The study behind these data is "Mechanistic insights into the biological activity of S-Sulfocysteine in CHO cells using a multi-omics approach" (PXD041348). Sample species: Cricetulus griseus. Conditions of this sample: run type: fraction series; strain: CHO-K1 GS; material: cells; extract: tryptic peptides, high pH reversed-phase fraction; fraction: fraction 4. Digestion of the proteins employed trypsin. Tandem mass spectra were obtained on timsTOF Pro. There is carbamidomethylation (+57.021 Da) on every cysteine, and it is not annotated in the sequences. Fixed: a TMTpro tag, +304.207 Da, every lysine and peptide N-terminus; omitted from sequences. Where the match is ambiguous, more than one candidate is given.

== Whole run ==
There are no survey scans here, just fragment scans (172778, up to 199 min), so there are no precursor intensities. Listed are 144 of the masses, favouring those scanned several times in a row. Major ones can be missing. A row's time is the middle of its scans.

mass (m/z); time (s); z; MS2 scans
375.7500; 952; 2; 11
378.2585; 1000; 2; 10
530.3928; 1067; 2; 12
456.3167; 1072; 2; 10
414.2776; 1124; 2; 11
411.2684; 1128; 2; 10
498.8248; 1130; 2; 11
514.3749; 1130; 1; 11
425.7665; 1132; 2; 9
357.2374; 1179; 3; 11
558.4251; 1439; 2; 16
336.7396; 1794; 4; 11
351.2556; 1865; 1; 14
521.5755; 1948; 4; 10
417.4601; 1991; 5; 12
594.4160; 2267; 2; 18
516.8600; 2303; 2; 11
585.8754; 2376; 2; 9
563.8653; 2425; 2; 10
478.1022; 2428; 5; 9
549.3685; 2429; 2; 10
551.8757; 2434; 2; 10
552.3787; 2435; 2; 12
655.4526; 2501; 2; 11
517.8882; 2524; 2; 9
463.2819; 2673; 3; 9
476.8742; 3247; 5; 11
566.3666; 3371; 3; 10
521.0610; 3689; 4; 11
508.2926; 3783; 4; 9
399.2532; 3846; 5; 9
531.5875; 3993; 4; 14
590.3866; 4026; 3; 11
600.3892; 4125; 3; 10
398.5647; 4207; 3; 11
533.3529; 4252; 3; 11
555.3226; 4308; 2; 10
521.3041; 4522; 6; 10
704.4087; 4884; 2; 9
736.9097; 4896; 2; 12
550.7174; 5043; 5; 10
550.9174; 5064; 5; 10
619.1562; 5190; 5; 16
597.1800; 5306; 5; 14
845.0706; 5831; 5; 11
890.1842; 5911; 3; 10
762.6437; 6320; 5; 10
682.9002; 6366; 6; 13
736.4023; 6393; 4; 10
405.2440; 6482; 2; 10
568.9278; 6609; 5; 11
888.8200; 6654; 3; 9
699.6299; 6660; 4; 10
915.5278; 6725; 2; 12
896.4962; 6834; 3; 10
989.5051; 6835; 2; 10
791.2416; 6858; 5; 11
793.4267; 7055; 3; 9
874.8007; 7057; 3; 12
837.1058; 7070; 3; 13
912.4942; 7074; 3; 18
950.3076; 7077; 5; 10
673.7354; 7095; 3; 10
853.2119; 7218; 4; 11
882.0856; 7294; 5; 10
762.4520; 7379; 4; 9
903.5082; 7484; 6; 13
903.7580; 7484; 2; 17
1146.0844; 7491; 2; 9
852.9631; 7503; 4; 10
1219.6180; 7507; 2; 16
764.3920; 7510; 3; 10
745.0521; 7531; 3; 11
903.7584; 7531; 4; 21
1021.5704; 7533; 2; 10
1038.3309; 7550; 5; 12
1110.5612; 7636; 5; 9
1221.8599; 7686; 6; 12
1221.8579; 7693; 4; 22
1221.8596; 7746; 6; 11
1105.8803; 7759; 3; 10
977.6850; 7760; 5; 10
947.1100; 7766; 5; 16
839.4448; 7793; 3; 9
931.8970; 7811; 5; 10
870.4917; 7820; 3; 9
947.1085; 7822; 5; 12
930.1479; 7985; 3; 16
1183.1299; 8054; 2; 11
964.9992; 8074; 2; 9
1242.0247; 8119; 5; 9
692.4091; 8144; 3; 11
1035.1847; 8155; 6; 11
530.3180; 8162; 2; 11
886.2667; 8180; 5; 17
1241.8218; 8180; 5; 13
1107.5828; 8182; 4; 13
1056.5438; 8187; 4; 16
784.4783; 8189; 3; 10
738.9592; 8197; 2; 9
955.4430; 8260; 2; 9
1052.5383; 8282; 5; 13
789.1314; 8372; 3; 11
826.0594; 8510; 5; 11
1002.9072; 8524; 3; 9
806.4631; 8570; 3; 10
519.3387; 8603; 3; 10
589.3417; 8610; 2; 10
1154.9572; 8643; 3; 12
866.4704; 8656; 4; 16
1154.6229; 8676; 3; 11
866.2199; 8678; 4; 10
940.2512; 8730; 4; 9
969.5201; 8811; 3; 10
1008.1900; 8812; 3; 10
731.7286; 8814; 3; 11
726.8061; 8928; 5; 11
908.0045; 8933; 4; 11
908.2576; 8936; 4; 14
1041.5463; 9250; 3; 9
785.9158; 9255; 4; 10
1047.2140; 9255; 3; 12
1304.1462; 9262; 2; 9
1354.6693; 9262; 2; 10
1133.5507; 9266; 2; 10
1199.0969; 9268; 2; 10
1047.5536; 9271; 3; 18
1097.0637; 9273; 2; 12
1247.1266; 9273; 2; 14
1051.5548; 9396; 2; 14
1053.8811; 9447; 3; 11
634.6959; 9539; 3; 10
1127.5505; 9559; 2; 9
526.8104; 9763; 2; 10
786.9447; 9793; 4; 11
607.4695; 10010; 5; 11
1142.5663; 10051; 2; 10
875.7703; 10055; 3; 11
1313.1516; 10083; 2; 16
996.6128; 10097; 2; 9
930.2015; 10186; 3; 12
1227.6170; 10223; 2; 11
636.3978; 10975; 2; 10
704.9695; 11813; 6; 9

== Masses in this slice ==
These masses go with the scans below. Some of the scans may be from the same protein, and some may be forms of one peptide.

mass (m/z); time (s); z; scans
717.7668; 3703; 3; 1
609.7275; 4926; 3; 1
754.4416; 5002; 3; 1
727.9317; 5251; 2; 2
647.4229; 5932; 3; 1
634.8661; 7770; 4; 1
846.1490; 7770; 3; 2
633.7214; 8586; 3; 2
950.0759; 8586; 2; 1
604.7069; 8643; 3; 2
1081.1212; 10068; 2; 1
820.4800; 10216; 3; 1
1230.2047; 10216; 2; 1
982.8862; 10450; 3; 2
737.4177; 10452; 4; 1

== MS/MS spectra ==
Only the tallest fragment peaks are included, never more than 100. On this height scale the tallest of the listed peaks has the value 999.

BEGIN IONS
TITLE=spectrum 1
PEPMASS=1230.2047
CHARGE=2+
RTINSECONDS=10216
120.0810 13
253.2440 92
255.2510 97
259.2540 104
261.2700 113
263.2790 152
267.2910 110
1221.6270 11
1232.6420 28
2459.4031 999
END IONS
Possible peptides:
- VQAFDSLLASPVAEYLK - tentative
Protein: Adenylyl cyclase-associated protein (Cap1, G3HN88), if the peptide is right
Labelled peaks: 120.0810 immonium F | 2459.4031 prec

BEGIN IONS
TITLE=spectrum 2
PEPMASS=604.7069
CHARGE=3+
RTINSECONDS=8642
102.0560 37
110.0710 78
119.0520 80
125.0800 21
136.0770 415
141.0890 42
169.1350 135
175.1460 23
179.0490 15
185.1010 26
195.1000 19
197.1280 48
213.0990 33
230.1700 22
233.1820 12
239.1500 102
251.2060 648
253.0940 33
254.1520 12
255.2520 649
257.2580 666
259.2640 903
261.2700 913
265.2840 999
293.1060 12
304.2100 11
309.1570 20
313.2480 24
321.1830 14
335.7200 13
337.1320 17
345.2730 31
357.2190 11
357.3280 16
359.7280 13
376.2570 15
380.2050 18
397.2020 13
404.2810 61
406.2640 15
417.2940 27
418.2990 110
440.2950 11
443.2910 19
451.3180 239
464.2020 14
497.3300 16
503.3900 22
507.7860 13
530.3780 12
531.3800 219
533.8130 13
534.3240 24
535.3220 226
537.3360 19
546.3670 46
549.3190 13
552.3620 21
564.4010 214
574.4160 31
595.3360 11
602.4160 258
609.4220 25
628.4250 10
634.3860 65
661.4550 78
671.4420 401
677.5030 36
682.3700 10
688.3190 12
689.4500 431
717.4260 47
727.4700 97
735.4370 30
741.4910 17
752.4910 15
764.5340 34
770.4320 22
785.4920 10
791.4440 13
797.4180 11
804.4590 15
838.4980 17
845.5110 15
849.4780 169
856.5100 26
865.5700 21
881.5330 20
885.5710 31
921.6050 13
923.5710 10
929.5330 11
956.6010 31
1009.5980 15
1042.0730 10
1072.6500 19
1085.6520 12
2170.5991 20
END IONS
Possible peptides:
- LLASPVAEYLK - confident
Protein: Adenylyl cyclase-associated protein (Cap1, G3HN88)
Labelled peaks: 102.0560 immonium E | 136.0770 immonium Y | 418.2990 b1 | 451.3180 y1 | 503.3900 a2 | 531.3800 b2 | 564.4010 y2 | 574.4160 a3 | 602.4160 b3 | 661.4550 a4 | 671.4420 b4-H2O | 689.4500 b4 | 727.4700 y3 | 838.4980 y4-H2O | 856.5100 y4 | 885.5710 b6 | 956.6010 b7 | 1009.5980 y6-NH3 | 1085.6520 b8

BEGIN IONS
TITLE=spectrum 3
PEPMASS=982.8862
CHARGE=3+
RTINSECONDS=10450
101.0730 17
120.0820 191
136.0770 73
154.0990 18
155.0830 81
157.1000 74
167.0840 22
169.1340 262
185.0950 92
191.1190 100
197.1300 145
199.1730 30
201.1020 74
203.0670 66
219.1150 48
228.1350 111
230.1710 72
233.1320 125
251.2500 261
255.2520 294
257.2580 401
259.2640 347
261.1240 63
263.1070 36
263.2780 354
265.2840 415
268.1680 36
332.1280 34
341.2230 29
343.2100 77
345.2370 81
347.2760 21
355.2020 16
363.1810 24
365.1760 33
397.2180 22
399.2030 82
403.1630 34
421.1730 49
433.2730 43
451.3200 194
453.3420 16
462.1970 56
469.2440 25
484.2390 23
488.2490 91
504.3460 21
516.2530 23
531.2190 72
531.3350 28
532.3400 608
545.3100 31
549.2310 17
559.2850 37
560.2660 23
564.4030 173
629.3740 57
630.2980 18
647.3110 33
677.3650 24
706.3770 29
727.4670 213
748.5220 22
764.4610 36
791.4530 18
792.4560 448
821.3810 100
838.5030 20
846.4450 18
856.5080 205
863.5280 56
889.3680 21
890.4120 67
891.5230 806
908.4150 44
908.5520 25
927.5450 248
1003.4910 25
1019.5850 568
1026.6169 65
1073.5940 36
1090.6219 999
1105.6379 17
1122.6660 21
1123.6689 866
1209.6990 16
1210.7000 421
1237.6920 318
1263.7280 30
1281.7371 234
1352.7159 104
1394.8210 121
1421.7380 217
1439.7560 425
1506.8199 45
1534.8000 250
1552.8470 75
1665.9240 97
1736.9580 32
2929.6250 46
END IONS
Compared with scan 2, the neutral mass is about 1134.54 Da heavier. The peaks in common include scan 2's y1, y2, y3 and y4. Moved by the same mass: scan 2's b1 to 1552.8470 (b12 here), b2 to 1665.9240 (b13 here), b3 to 1736.9580 (b14 here).
Possible peptides:
- GAVPYVQAFDSLLASPVAEYLK - confident
Protein: Adenylyl cyclase-associated protein (Cap1, G3HN88)
Labelled peaks: 120.0820 immonium F | 136.0770 immonium Y | 169.1340 int. VP-CO | 191.1190 int. AF-CO | 197.1300 int. VP | 203.0670 int. DS | 219.1150 int. AF | 228.1350 int. VQ | 261.1240 int. PY | 268.1680 int. AVP | 421.1730 int. AFDS | 433.2730 b2 | 451.3200 y1 | 462.1970 int. QAFD | 488.2490 int. PYVQ | 504.3460 a3 | 532.3400 b3 | 559.2850 int. PYVQA | 564.4030 y2 | 727.4670 y3 | 764.4610 a5 | 792.4560 b5 | 838.5030 y4-H2O | 856.5080 y4 | 863.5280 a6 | 891.5230 b6 | 927.5450 y5 | 1019.5850 b7 | 1026.6169 y6 | 1073.5940 b8-NH3 | 1090.6219 b8 | 1123.6689 y7 | 1209.6990 a9 | 1210.7000 y8 | 1237.6920 b9 | 1263.7280 y9-H2O | 1281.7371 y9 | 1352.7159 b10 | 1394.8210 y10 | 1421.7380 b11-H2O | 1439.7560 b11 | 1552.8470 b12 | 1665.9240 b13 | 1736.9580 b14

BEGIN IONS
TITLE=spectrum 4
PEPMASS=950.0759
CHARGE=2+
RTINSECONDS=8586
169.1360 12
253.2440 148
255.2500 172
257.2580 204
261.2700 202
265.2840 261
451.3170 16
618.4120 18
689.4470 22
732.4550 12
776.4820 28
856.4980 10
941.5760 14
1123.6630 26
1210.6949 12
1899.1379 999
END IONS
Against scan 2, this peptide measures about 87.04 Da heavier. The peaks in common include scan 2's y1 and y4. Moved by the same mass: scan 2's b2 to 618.4120 (b3 here), b3 to 689.4470 (b4 here), b4 to 776.4820 (b5 here).
Possible peptides:
- SLLASPVAEYLK - fairly confident
Protein: Adenylyl cyclase-associated protein (Cap1, G3HN88)
Labelled peaks: 451.3170 y1 | 618.4120 b3 | 689.4470 b4 | 776.4820 b5 | 856.4980 y4 | 1123.6630 y7 | 1210.6949 y8 | 1899.1379 prec

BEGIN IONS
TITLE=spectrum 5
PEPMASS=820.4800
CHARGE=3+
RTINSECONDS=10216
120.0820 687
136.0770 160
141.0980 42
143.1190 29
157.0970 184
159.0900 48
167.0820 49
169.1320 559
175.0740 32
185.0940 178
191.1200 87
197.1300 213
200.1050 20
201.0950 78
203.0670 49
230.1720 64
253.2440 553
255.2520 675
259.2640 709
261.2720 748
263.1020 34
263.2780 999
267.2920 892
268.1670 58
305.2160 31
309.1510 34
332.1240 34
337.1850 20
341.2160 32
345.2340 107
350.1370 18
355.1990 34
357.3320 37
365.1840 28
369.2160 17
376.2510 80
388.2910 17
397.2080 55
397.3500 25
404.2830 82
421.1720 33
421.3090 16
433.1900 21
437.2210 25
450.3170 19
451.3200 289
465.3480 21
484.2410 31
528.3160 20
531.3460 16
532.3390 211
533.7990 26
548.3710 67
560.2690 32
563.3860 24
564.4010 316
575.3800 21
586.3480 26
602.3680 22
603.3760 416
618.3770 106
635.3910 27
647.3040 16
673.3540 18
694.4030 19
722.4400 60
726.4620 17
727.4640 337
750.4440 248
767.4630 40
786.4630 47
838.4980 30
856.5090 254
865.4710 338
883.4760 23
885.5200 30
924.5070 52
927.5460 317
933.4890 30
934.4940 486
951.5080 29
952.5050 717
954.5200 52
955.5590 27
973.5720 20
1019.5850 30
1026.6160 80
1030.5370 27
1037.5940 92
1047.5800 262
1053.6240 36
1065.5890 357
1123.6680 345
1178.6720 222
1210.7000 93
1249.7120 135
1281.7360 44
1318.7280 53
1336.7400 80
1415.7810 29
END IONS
Compared with scan 3, this peptide measures about 487.22 Da lighter. The peaks in common include scan 3's y2, y3, y4, y5, y6, y7, y8 and y9. Moved by the same mass: scan 3's b14 to 1249.7120 (b9 here).
Possible peptides:
- VQAFDSLLASPVAEYLK - fairly confident
Protein: Adenylyl cyclase-associated protein (Cap1, G3HN88)
Labelled peaks: 120.0820 immonium F | 136.0770 immonium Y | 169.1320 int. PV-CO | 197.1300 int. PV | 203.0670 int. DS | 263.1020 int. FD | 268.1670 int. PVA | 305.2160 whole tag | 332.1240 int. FDS-H2O | 350.1370 int. FDS | 355.1990 int. ASPV | 369.2160 int. LASP | 397.2080 int. PVAE | 404.2830 b1 | 421.1720 int. AFDS | 451.3200 y1 | 532.3390 b2 | 560.2690 int. PVAEY | 564.4010 y2 | 575.3800 a3 | 586.3480 b3-NH3 | 603.3760 b3 | 673.3540 int. PVAEYL | 727.4640 y3 | 750.4440 b4 | 838.4980 y4-H2O | 856.5090 y4 | 865.4710 b5 | 924.5070 a6 | 927.5460 y5 | 934.4940 b6-H2O | 952.5050 b6 | 1026.6160 y6 | 1037.5940 a7 | 1047.5800 b7-H2O | 1065.5890 b7 | 1123.6680 y7 | 1178.6720 b8 | 1210.7000 y8 | 1249.7120 b9 | 1281.7360 y9 | 1318.7280 b10-H2O | 1336.7400 b10 | 1415.7810 b11-H2O

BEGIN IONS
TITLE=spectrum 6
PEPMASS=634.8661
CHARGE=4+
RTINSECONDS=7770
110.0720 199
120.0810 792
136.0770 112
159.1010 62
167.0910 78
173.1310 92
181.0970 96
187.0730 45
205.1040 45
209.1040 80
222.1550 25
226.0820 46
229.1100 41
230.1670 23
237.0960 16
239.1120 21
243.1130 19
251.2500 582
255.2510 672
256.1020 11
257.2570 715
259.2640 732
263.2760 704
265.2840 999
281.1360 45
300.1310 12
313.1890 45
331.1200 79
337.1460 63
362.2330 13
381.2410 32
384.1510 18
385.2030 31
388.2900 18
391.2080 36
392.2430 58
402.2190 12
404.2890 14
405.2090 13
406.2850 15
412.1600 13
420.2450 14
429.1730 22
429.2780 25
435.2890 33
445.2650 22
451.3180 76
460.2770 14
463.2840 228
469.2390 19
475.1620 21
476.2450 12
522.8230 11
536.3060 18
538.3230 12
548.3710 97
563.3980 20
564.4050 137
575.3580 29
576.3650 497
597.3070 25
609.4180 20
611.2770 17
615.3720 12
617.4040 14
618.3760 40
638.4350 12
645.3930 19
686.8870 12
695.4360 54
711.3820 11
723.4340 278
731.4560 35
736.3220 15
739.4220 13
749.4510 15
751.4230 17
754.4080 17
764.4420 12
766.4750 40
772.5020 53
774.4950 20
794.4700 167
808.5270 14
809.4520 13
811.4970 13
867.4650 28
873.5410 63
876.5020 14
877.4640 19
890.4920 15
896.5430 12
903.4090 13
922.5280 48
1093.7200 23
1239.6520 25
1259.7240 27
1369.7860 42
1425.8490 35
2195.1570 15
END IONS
Possible peptides:
- SALFAQINQGESITHALK - confident
Protein: Adenylyl cyclase-associated protein (Cap1, G3HN88)
Labelled peaks: 110.0720 immonium H | 120.0810 immonium F | 300.1310 int. NQG | 392.2430 b1 | 429.1730 int. NQGE | 435.2890 a2 | 445.2650 b2-H2O | 451.3180 y1 | 463.2840 b2 | 548.3710 a3 | 564.4050 y2 | 576.3650 b3 | 695.4360 a4 | 723.4340 b4 | 751.4230 y11^2 | 766.4750 a5 | 772.5020 y4 | 794.4700 b5 | 873.5410 y5 | 922.5280 b6 | 1259.7240 y9 | 1369.7860 y10-H2O

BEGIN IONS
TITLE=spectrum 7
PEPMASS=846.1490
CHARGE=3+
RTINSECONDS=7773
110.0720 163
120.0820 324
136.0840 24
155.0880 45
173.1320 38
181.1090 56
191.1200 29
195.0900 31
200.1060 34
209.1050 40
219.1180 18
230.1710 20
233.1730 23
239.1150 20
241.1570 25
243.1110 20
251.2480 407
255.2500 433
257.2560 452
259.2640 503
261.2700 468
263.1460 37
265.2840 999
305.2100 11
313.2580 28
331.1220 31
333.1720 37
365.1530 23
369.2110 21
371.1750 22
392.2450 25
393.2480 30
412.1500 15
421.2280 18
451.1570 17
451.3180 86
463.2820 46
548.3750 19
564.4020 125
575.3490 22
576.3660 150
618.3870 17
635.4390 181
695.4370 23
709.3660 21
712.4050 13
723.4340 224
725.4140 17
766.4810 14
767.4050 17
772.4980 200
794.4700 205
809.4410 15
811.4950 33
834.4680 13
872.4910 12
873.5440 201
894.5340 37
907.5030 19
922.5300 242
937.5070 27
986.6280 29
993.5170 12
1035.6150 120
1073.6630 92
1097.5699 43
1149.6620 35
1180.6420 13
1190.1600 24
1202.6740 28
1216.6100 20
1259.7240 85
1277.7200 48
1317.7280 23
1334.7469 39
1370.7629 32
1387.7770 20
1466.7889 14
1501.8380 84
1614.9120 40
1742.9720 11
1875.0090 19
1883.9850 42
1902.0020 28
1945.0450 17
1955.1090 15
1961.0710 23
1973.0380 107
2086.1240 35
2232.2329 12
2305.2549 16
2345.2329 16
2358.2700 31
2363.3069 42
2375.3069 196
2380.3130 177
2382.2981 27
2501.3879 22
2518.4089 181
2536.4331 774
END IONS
The same neutral mass as scan 6, in a different charge state and at about the same time. Shared peaks include scan 6's b4, b5, b6, y1, y2, y4, y5 and y9.
Possible peptides:
- SALFAQINQGESITHALK - confident
Protein: Adenylyl cyclase-associated protein (Cap1, G3HN88)
Labelled peaks: 110.0720 immonium H | 120.0820 immonium F | 392.2450 b1 | 451.3180 y1 | 463.2820 b2 | 548.3750 a3 | 564.4020 y2 | 576.3660 b3 | 635.4390 y3 | 695.4370 a4 | 723.4340 b4 | 766.4810 a5 | 772.4980 y4 | 794.4700 b5 | 873.5440 y5 | 894.5340 a6 | 907.5030 y14^2 | 922.5300 b6 | 986.6280 y6 | 1035.6150 b7 | 1073.6630 y7 | 1149.6620 b8 | 1259.7240 y9 | 1277.7200 b9 | 1334.7469 b10 | 1370.7629 y10-NH3 | 1387.7770 y10 | 1501.8380 y11 | 1614.9120 y12 | 1742.9720 y13 | 1883.9850 b15-H2O | 1902.0020 b15 | 1945.0450 a16 | 1961.0710 y15 | 1973.0380 b16 | 2086.1240 b17 | 2536.4331 prec

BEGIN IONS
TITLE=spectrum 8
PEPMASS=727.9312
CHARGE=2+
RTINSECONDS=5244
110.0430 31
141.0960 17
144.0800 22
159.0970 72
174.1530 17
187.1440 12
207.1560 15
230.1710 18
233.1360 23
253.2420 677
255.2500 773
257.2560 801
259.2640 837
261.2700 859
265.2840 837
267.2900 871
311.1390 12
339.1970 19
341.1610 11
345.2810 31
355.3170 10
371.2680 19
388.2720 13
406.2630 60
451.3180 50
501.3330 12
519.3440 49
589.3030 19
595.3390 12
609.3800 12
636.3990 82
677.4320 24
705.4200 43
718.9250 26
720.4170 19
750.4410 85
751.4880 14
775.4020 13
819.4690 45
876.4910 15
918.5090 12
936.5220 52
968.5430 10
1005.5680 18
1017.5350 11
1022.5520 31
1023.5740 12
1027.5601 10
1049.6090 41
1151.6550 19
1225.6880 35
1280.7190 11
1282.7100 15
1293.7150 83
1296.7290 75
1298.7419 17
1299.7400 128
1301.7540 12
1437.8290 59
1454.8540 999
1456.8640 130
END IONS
Possible peptides:
- TLWNGQK - fairly confident
Protein: Adenylyl cyclase-associated protein (Cap1, G3HN88)
Labelled peaks: 406.2630 b1 | 451.3180 y1 | 501.3330 b2-H2O | 519.3440 b2 | 636.3990 y3 | 677.4320 a3 | 705.4200 b3 | 718.9250 prec-H2O^2 | 750.4410 y4 | 819.4690 b4 | 876.4910 b5 | 936.5220 y5 | 1049.6090 y6 | 1454.8540 prec

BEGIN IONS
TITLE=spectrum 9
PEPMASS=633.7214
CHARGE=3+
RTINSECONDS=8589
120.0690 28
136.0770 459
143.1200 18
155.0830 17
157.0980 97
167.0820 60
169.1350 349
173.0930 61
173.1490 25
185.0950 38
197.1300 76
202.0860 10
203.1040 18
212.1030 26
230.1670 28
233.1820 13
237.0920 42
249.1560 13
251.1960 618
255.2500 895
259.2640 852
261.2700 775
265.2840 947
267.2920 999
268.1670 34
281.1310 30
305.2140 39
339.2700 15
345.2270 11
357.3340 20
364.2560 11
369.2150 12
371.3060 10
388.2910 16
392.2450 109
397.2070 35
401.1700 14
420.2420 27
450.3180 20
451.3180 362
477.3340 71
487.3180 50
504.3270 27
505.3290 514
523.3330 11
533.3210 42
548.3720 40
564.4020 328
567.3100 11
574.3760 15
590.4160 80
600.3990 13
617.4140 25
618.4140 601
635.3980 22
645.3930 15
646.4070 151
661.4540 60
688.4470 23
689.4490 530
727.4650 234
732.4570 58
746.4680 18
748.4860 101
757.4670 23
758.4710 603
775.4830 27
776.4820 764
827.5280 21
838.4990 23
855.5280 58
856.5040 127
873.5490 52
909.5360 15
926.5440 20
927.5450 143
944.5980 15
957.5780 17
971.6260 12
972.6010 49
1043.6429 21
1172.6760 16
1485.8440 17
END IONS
The same neutral mass as scan 4, in a different charge state and at about the same time. The peaks in common include that scan's b3, b4, b5, y1 and y4.
Possible peptides:
- SLLASPVAEYLK - confident
Protein: Adenylyl cyclase-associated protein (Cap1, G3HN88)
Labelled peaks: 136.0770 immonium Y | 268.1670 int. PVA | 305.2140 whole tag | 369.2150 int. LASP | 392.2450 b1 | 397.2070 int. PVAE | 420.2420 y4-NH3^2 | 451.3180 y1 | 477.3340 a2 | 487.3180 b2-H2O | 505.3290 b2 | 564.4020 y2 | 590.4160 a3 | 600.3990 b3-H2O | 618.4140 b3 | 661.4540 a4 | 689.4490 b4 | 727.4650 y3 | 748.4860 a5 | 758.4710 b5-H2O | 776.4820 b5 | 838.4990 y4-H2O | 855.5280 b6-H2O | 856.5040 y4 | 909.5360 y5-H2O | 927.5450 y5 | 972.6010 b7 | 1043.6429 b8 | 1172.6760 b9

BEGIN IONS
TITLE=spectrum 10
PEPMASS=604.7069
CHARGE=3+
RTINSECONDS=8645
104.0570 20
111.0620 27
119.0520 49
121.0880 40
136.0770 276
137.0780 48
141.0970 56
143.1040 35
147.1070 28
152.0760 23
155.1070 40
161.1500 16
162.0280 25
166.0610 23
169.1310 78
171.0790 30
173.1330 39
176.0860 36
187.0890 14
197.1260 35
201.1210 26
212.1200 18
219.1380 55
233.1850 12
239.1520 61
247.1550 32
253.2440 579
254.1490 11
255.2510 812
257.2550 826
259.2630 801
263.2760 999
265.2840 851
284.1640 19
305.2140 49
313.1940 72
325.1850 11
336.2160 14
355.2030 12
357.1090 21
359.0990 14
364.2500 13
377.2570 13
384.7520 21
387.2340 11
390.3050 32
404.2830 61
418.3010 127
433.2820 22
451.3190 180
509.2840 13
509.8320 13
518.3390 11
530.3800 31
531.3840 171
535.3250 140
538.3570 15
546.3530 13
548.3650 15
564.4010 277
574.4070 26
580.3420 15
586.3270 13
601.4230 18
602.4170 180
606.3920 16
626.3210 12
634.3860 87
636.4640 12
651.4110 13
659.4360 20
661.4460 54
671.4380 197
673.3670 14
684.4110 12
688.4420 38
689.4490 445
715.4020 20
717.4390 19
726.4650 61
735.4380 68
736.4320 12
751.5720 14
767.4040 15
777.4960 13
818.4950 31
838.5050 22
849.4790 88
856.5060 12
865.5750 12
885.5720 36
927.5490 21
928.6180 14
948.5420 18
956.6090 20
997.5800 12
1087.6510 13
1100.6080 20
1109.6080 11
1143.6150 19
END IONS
The same precursor as scan 2 and at about the same time. Shared peaks include that scan's b2, b3, b4, b6, b7, y1, y2 and y4.
Possible peptides:
- LLASPVAEYLK - confident
Protein: Adenylyl cyclase-associated protein (Cap1, G3HN88)
Labelled peaks: 136.0770 immonium Y | 305.2140 whole tag | 390.3050 a1 | 418.3010 b1 | 451.3190 y1 | 531.3840 b2 | 564.4010 y2 | 602.4170 b3 | 671.4380 b4-H2O | 689.4490 b4 | 838.5050 y4-H2O | 856.5060 y4 | 885.5720 b6 | 927.5490 y5 | 928.6180 a7 | 956.6090 b7

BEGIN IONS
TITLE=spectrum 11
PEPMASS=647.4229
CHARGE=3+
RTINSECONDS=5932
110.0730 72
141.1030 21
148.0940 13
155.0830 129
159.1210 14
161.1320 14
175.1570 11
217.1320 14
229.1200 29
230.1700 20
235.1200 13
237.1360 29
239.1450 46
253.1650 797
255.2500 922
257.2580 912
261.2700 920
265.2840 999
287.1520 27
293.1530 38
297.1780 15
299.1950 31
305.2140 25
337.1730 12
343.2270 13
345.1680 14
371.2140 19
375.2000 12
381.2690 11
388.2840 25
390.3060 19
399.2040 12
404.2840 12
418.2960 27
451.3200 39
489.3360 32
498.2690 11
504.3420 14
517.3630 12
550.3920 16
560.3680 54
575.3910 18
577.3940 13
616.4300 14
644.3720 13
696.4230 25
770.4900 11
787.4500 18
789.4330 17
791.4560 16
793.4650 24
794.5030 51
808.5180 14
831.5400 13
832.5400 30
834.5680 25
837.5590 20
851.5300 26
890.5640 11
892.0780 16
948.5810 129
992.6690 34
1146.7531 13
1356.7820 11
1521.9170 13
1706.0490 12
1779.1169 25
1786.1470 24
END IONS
Possible peptides:
- LAAKPGPFVK - fairly confident
Protein: Adenylyl cyclase-associated protein (Cap1, G3HN88)
Labelled peaks: 305.2140 whole tag | 390.3060 a1 | 418.2960 b1 | 451.3200 y1 | 489.3360 b2 | 550.3920 y2 | 560.3680 b3 | 794.5030 y4 | 851.5300 y5 | 948.5810 y6 | 992.6690 b4 | 1146.7531 b6

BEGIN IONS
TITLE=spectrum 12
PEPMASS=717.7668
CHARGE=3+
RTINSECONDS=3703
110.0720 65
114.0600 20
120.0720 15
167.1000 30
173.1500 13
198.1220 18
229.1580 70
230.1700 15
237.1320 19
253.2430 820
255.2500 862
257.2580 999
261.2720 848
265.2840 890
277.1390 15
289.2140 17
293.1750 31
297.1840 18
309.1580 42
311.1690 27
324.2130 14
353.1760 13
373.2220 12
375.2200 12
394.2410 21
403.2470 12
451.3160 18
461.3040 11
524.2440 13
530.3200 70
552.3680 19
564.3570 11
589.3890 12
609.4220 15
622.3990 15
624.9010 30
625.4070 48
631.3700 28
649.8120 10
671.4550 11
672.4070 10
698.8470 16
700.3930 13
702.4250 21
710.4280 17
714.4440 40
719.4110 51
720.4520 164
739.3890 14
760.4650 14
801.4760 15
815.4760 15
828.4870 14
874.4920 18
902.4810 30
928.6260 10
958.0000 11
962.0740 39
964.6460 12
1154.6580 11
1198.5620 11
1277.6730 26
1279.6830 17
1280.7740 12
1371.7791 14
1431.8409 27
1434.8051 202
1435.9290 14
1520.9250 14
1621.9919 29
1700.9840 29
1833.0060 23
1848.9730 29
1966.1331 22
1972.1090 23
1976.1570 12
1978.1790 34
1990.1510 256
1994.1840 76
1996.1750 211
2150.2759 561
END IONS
Possible peptides:
- PQTSPSPKPATK - leaning
Protein: Adenylyl cyclase-associated protein (Cap1, G3HN88), if the peptide is right
Labelled peaks: 451.3160 y1 | 530.3200 b2 | 552.3680 y2 | 625.4070 y6^2 | 631.3700 b3 | 700.3930 b4-H2O | 720.4520 y4 | 874.4920 a6 | 902.4810 b6 | 1431.8409 b8 | 1520.9250 y9 | 1621.9919 y10 | 1700.9840 b11

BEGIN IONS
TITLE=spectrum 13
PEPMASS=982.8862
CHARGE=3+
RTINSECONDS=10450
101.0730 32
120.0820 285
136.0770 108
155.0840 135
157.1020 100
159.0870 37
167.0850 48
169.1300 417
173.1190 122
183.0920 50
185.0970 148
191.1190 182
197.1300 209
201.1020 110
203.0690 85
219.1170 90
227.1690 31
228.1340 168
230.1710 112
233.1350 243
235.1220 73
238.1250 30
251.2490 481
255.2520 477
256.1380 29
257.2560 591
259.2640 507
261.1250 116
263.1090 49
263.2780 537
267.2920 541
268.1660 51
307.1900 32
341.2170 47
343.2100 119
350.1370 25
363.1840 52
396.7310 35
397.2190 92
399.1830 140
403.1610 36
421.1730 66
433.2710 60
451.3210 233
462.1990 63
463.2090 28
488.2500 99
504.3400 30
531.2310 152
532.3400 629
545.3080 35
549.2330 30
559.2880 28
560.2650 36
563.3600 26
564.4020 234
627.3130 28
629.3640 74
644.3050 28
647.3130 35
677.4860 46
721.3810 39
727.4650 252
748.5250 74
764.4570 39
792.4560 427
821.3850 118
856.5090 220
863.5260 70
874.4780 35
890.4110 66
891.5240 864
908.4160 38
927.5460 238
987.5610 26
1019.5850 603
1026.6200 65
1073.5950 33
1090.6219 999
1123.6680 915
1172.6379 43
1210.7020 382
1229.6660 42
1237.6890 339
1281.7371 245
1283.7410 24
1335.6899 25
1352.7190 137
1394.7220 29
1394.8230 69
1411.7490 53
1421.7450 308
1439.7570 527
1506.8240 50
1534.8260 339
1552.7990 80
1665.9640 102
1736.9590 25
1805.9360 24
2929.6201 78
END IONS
The same precursor as scan 3 and at about the same time. Recurring here: that scan's y3, y4, y5, y6, y7, y8, y9 and y10.
Possible peptides:
- GAVPYVQAFDSLLASPVAEYLK - confident
Protein: Adenylyl cyclase-associated protein (Cap1, G3HN88)
Labelled peaks: 120.0820 immonium F | 136.0770 immonium Y | 197.1300 int. VP | 228.1340 int. VQ | 261.1250 int. PY | 268.1660 int. AVP | 350.1370 int. FDS | 421.1730 int. AFDS | 433.2710 b2 | 451.3210 y1 | 462.1990 int. QAFD | 488.2500 int. PYVQ | 504.3400 a3 | 532.3400 b3 | 559.2880 int. PYVQA | 564.4020 y2 | 727.4650 y3 | 764.4570 a5 | 792.4560 b5 | 856.5090 y4 | 863.5260 a6 | 891.5240 b6 | 927.5460 y5 | 1019.5850 b7 | 1026.6200 y6 | 1073.5950 b8-NH3 | 1090.6219 b8 | 1123.6680 y7 | 1210.7020 y8 | 1237.6890 b9 | 1281.7371 y9 | 1335.6899 b10-NH3 | 1352.7190 b10 | 1394.8230 y10 | 1411.7490 a11 | 1421.7450 b11-H2O | 1439.7570 b11 | 1534.8260 b12-H2O | 1736.9590 b14
Probably co-isolated: LGGGMPGLGQGPPTDAPAVDTAEQVYISSLALLK (4+), giving 677.4860 y3 | 748.5250 y4 | 874.4780 b7 | 987.5610 b8 | 1172.6379 b10 | 1229.6660 b11

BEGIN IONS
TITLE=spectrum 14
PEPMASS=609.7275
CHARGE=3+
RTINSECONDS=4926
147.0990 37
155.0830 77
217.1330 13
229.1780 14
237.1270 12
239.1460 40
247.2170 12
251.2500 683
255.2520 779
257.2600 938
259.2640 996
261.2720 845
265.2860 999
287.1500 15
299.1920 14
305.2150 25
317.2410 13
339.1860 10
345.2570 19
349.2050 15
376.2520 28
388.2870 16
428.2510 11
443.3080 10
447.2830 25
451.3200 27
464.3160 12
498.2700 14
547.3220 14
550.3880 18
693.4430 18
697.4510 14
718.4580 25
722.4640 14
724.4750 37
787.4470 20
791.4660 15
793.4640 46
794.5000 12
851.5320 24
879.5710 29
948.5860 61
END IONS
Relative to scan 11, this peptide measures about 113.09 Da lighter. Recurring here: scan 11's y1, y2, y4, y5 and y6. Moved by the same mass: that scan's b2 to 376.2520 (b1 here), b3 to 447.2830 (b2 here).
Possible peptides:
- AAKPGPFVK - fairly confident
Protein: Adenylyl cyclase-associated protein (Cap1, G3HN88)
Labelled peaks: 305.2150 whole tag | 376.2520 b1 | 447.2830 b2 | 451.3200 y1 | 550.3880 y2 | 697.4510 y3 | 794.5000 y4 | 851.5320 y5 | 948.5860 y6

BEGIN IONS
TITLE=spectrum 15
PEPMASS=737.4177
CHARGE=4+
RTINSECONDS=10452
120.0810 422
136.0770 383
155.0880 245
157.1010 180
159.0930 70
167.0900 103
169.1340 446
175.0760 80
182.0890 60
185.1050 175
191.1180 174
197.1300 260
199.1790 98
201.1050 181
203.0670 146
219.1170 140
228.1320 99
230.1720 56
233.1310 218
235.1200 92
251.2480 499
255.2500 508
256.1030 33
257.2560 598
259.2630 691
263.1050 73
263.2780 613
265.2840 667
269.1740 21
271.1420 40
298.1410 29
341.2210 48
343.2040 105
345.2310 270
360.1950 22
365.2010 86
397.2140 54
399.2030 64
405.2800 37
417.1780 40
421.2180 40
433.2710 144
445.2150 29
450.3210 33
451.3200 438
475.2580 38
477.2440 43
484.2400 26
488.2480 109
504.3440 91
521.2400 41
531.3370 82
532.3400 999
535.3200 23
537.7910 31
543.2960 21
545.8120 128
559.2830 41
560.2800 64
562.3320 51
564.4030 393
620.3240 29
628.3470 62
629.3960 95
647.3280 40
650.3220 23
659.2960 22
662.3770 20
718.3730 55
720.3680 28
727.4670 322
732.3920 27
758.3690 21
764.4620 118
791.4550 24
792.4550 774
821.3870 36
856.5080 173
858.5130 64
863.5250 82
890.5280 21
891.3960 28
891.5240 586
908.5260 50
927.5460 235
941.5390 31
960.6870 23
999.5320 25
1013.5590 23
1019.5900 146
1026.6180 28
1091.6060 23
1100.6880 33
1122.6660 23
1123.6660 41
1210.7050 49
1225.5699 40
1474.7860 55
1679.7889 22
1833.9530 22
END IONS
The same neutral mass as scan 3, in a different charge state and at about the same time. Recurring here: scan 3's y1, y2, y3, y4, y5, y6, y7 and y8.
Possible peptides:
- GAVPYVQAFDSLLASPVAEYLK - confident
Protein: Adenylyl cyclase-associated protein (Cap1, G3HN88)
Labelled peaks: 120.0810 immonium F | 136.0770 immonium Y | 405.2800 a2 | 433.2710 b2 | 451.3200 y1 | 488.2480 int. PYVQ | 504.3440 a3 | 532.3400 b3 | 559.2830 int. PYVQA | 562.3320 y7^2 | 564.4030 y2 | 629.3960 b4 | 727.4670 y3 | 764.4620 a5 | 792.4550 b5 | 856.5080 y4 | 863.5250 a6 | 891.5240 b6 | 927.5460 y5 | 1019.5900 b7 | 1026.6180 y6 | 1123.6660 y7 | 1210.7050 y8

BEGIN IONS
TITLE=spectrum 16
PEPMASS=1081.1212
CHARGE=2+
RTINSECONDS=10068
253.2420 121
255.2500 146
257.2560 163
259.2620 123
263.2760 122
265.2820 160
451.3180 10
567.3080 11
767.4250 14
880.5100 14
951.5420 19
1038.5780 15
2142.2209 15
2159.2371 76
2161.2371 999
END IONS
Compared with scan 9, this peptide measures about 262.09 Da heavier. Shared peaks include that scan's y1. Shifted by that mass: scan 9's b2 to 767.4250 (b4 here), b3 to 880.5100 (b5 here), b4 to 951.5420 (b6 here), b5 to 1038.5780 (b7 here).
Possible peptides:
- FDSLLASPVAEYLK - fairly confident
Protein: Adenylyl cyclase-associated protein (Cap1, G3HN88)
Labelled peaks: 451.3180 y1 | 567.3080 b2 | 767.4250 b4 | 880.5100 b5 | 951.5420 b6 | 1038.5780 b7 | 2161.2371 prec

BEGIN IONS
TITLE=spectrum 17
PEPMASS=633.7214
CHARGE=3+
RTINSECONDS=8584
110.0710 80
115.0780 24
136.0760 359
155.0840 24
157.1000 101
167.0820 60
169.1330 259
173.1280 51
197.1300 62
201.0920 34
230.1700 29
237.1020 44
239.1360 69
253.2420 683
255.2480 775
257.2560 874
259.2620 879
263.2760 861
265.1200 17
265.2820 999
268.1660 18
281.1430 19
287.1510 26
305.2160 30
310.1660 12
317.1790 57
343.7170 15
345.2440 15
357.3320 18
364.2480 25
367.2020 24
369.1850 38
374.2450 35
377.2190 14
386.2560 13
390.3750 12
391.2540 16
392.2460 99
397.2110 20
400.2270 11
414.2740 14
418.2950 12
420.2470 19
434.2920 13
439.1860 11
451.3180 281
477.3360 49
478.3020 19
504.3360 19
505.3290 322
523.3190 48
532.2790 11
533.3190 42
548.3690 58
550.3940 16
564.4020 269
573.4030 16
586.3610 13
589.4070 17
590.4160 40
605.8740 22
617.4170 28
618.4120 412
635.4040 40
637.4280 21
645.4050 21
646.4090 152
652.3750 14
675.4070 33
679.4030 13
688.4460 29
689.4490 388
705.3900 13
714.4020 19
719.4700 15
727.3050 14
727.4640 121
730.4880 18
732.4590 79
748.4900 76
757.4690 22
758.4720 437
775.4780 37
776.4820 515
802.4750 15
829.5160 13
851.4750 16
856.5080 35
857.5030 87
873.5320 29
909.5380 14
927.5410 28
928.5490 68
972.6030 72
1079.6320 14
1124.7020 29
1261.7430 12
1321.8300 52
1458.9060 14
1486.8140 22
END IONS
Same precursor as scan 9 and at about the same time. Shared peaks include scan 9's b4, b5, b7, y1, y2, y3, y4 and y5.
Possible peptides:
- SLLASPVAEYLK - confident
Protein: Adenylyl cyclase-associated protein (Cap1, G3HN88)
Labelled peaks: 136.0760 immonium Y | 268.1660 int. PVA | 305.2160 whole tag | 364.2480 a1 | 392.2460 b1 | 420.2470 y4-NH3^2 | 434.2920 y1-NH3 | 451.3180 y1 | 477.3360 a2 | 505.3290 b2 | 564.4020 y2 | 590.4160 a3 | 618.4120 b3 | 689.4490 b4 | 727.4640 y3 | 748.4900 a5 | 758.4720 b5-H2O | 776.4820 b5 | 856.5080 y4 | 873.5320 b6 | 909.5380 y5-H2O | 927.5410 y5 | 972.6030 b7

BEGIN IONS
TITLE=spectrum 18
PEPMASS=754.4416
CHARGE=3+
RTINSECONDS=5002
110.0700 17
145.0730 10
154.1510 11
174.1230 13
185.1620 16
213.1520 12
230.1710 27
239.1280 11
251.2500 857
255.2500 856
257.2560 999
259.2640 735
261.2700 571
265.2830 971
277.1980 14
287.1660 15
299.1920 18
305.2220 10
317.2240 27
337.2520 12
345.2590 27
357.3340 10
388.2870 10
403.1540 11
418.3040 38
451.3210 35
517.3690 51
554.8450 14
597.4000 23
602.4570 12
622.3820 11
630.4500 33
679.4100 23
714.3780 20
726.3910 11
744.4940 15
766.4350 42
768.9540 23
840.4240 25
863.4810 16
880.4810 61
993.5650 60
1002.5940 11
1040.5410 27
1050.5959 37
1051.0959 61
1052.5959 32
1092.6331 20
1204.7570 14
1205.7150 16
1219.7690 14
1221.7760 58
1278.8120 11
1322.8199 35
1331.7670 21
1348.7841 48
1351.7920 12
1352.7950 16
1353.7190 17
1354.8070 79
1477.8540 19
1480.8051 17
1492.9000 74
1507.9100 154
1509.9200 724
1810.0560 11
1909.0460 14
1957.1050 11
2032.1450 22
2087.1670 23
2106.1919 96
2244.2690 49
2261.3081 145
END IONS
Possible peptides:
- GKINSITVDNCK - fairly confident
Protein: Adenylyl cyclase-associated protein (Cap1, G3HN88)
Labelled peaks: 451.3210 y1 | 554.8450 b5^2 | 768.9540 b9^2 | 840.4240 y4 | 1040.5410 y6 | 1204.7570 b6-NH3 | 1221.7760 b6 | 1322.8199 b7 | 2261.3081 prec

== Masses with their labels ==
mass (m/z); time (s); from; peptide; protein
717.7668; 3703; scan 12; PQTSPSPKPATK (uncertain); Cap1, if the peptide is right
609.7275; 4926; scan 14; AAKPGPFVK; Cap1
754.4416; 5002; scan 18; GKINSITVDNCK; Cap1
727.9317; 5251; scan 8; TLWNGQK; Cap1
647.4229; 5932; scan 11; LAAKPGPFVK; Cap1
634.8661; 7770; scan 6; SALFAQINQGESITHALK; Cap1
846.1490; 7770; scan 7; SALFAQINQGESITHALK; Cap1
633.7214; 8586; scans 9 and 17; SLLASPVAEYLK; Cap1
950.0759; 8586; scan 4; SLLASPVAEYLK; Cap1
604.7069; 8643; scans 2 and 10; LLASPVAEYLK; Cap1
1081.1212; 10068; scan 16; FDSLLASPVAEYLK; Cap1
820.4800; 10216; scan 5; VQAFDSLLASPVAEYLK; Cap1
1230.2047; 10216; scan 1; VQAFDSLLASPVAEYLK (uncertain); Cap1, if the peptide is right
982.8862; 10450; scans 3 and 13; GAVPYVQAFDSLLASPVAEYLK; Cap1
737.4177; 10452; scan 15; GAVPYVQAFDSLLASPVAEYLK; Cap1

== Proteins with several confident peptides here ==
- Scans 2, 3, 4, 5, 6, 7, 8, 9, 10, 11, 13, 14, 15, 16, 17 and 18: 10 peptides of Adenylyl cyclase-associated protein (Cap1, G3HN88). These scans cover residues 38-59, 145-154, 254-271, 364-375 and 458-464 of its 474 residues. Scans 1 and 12 may belong here too.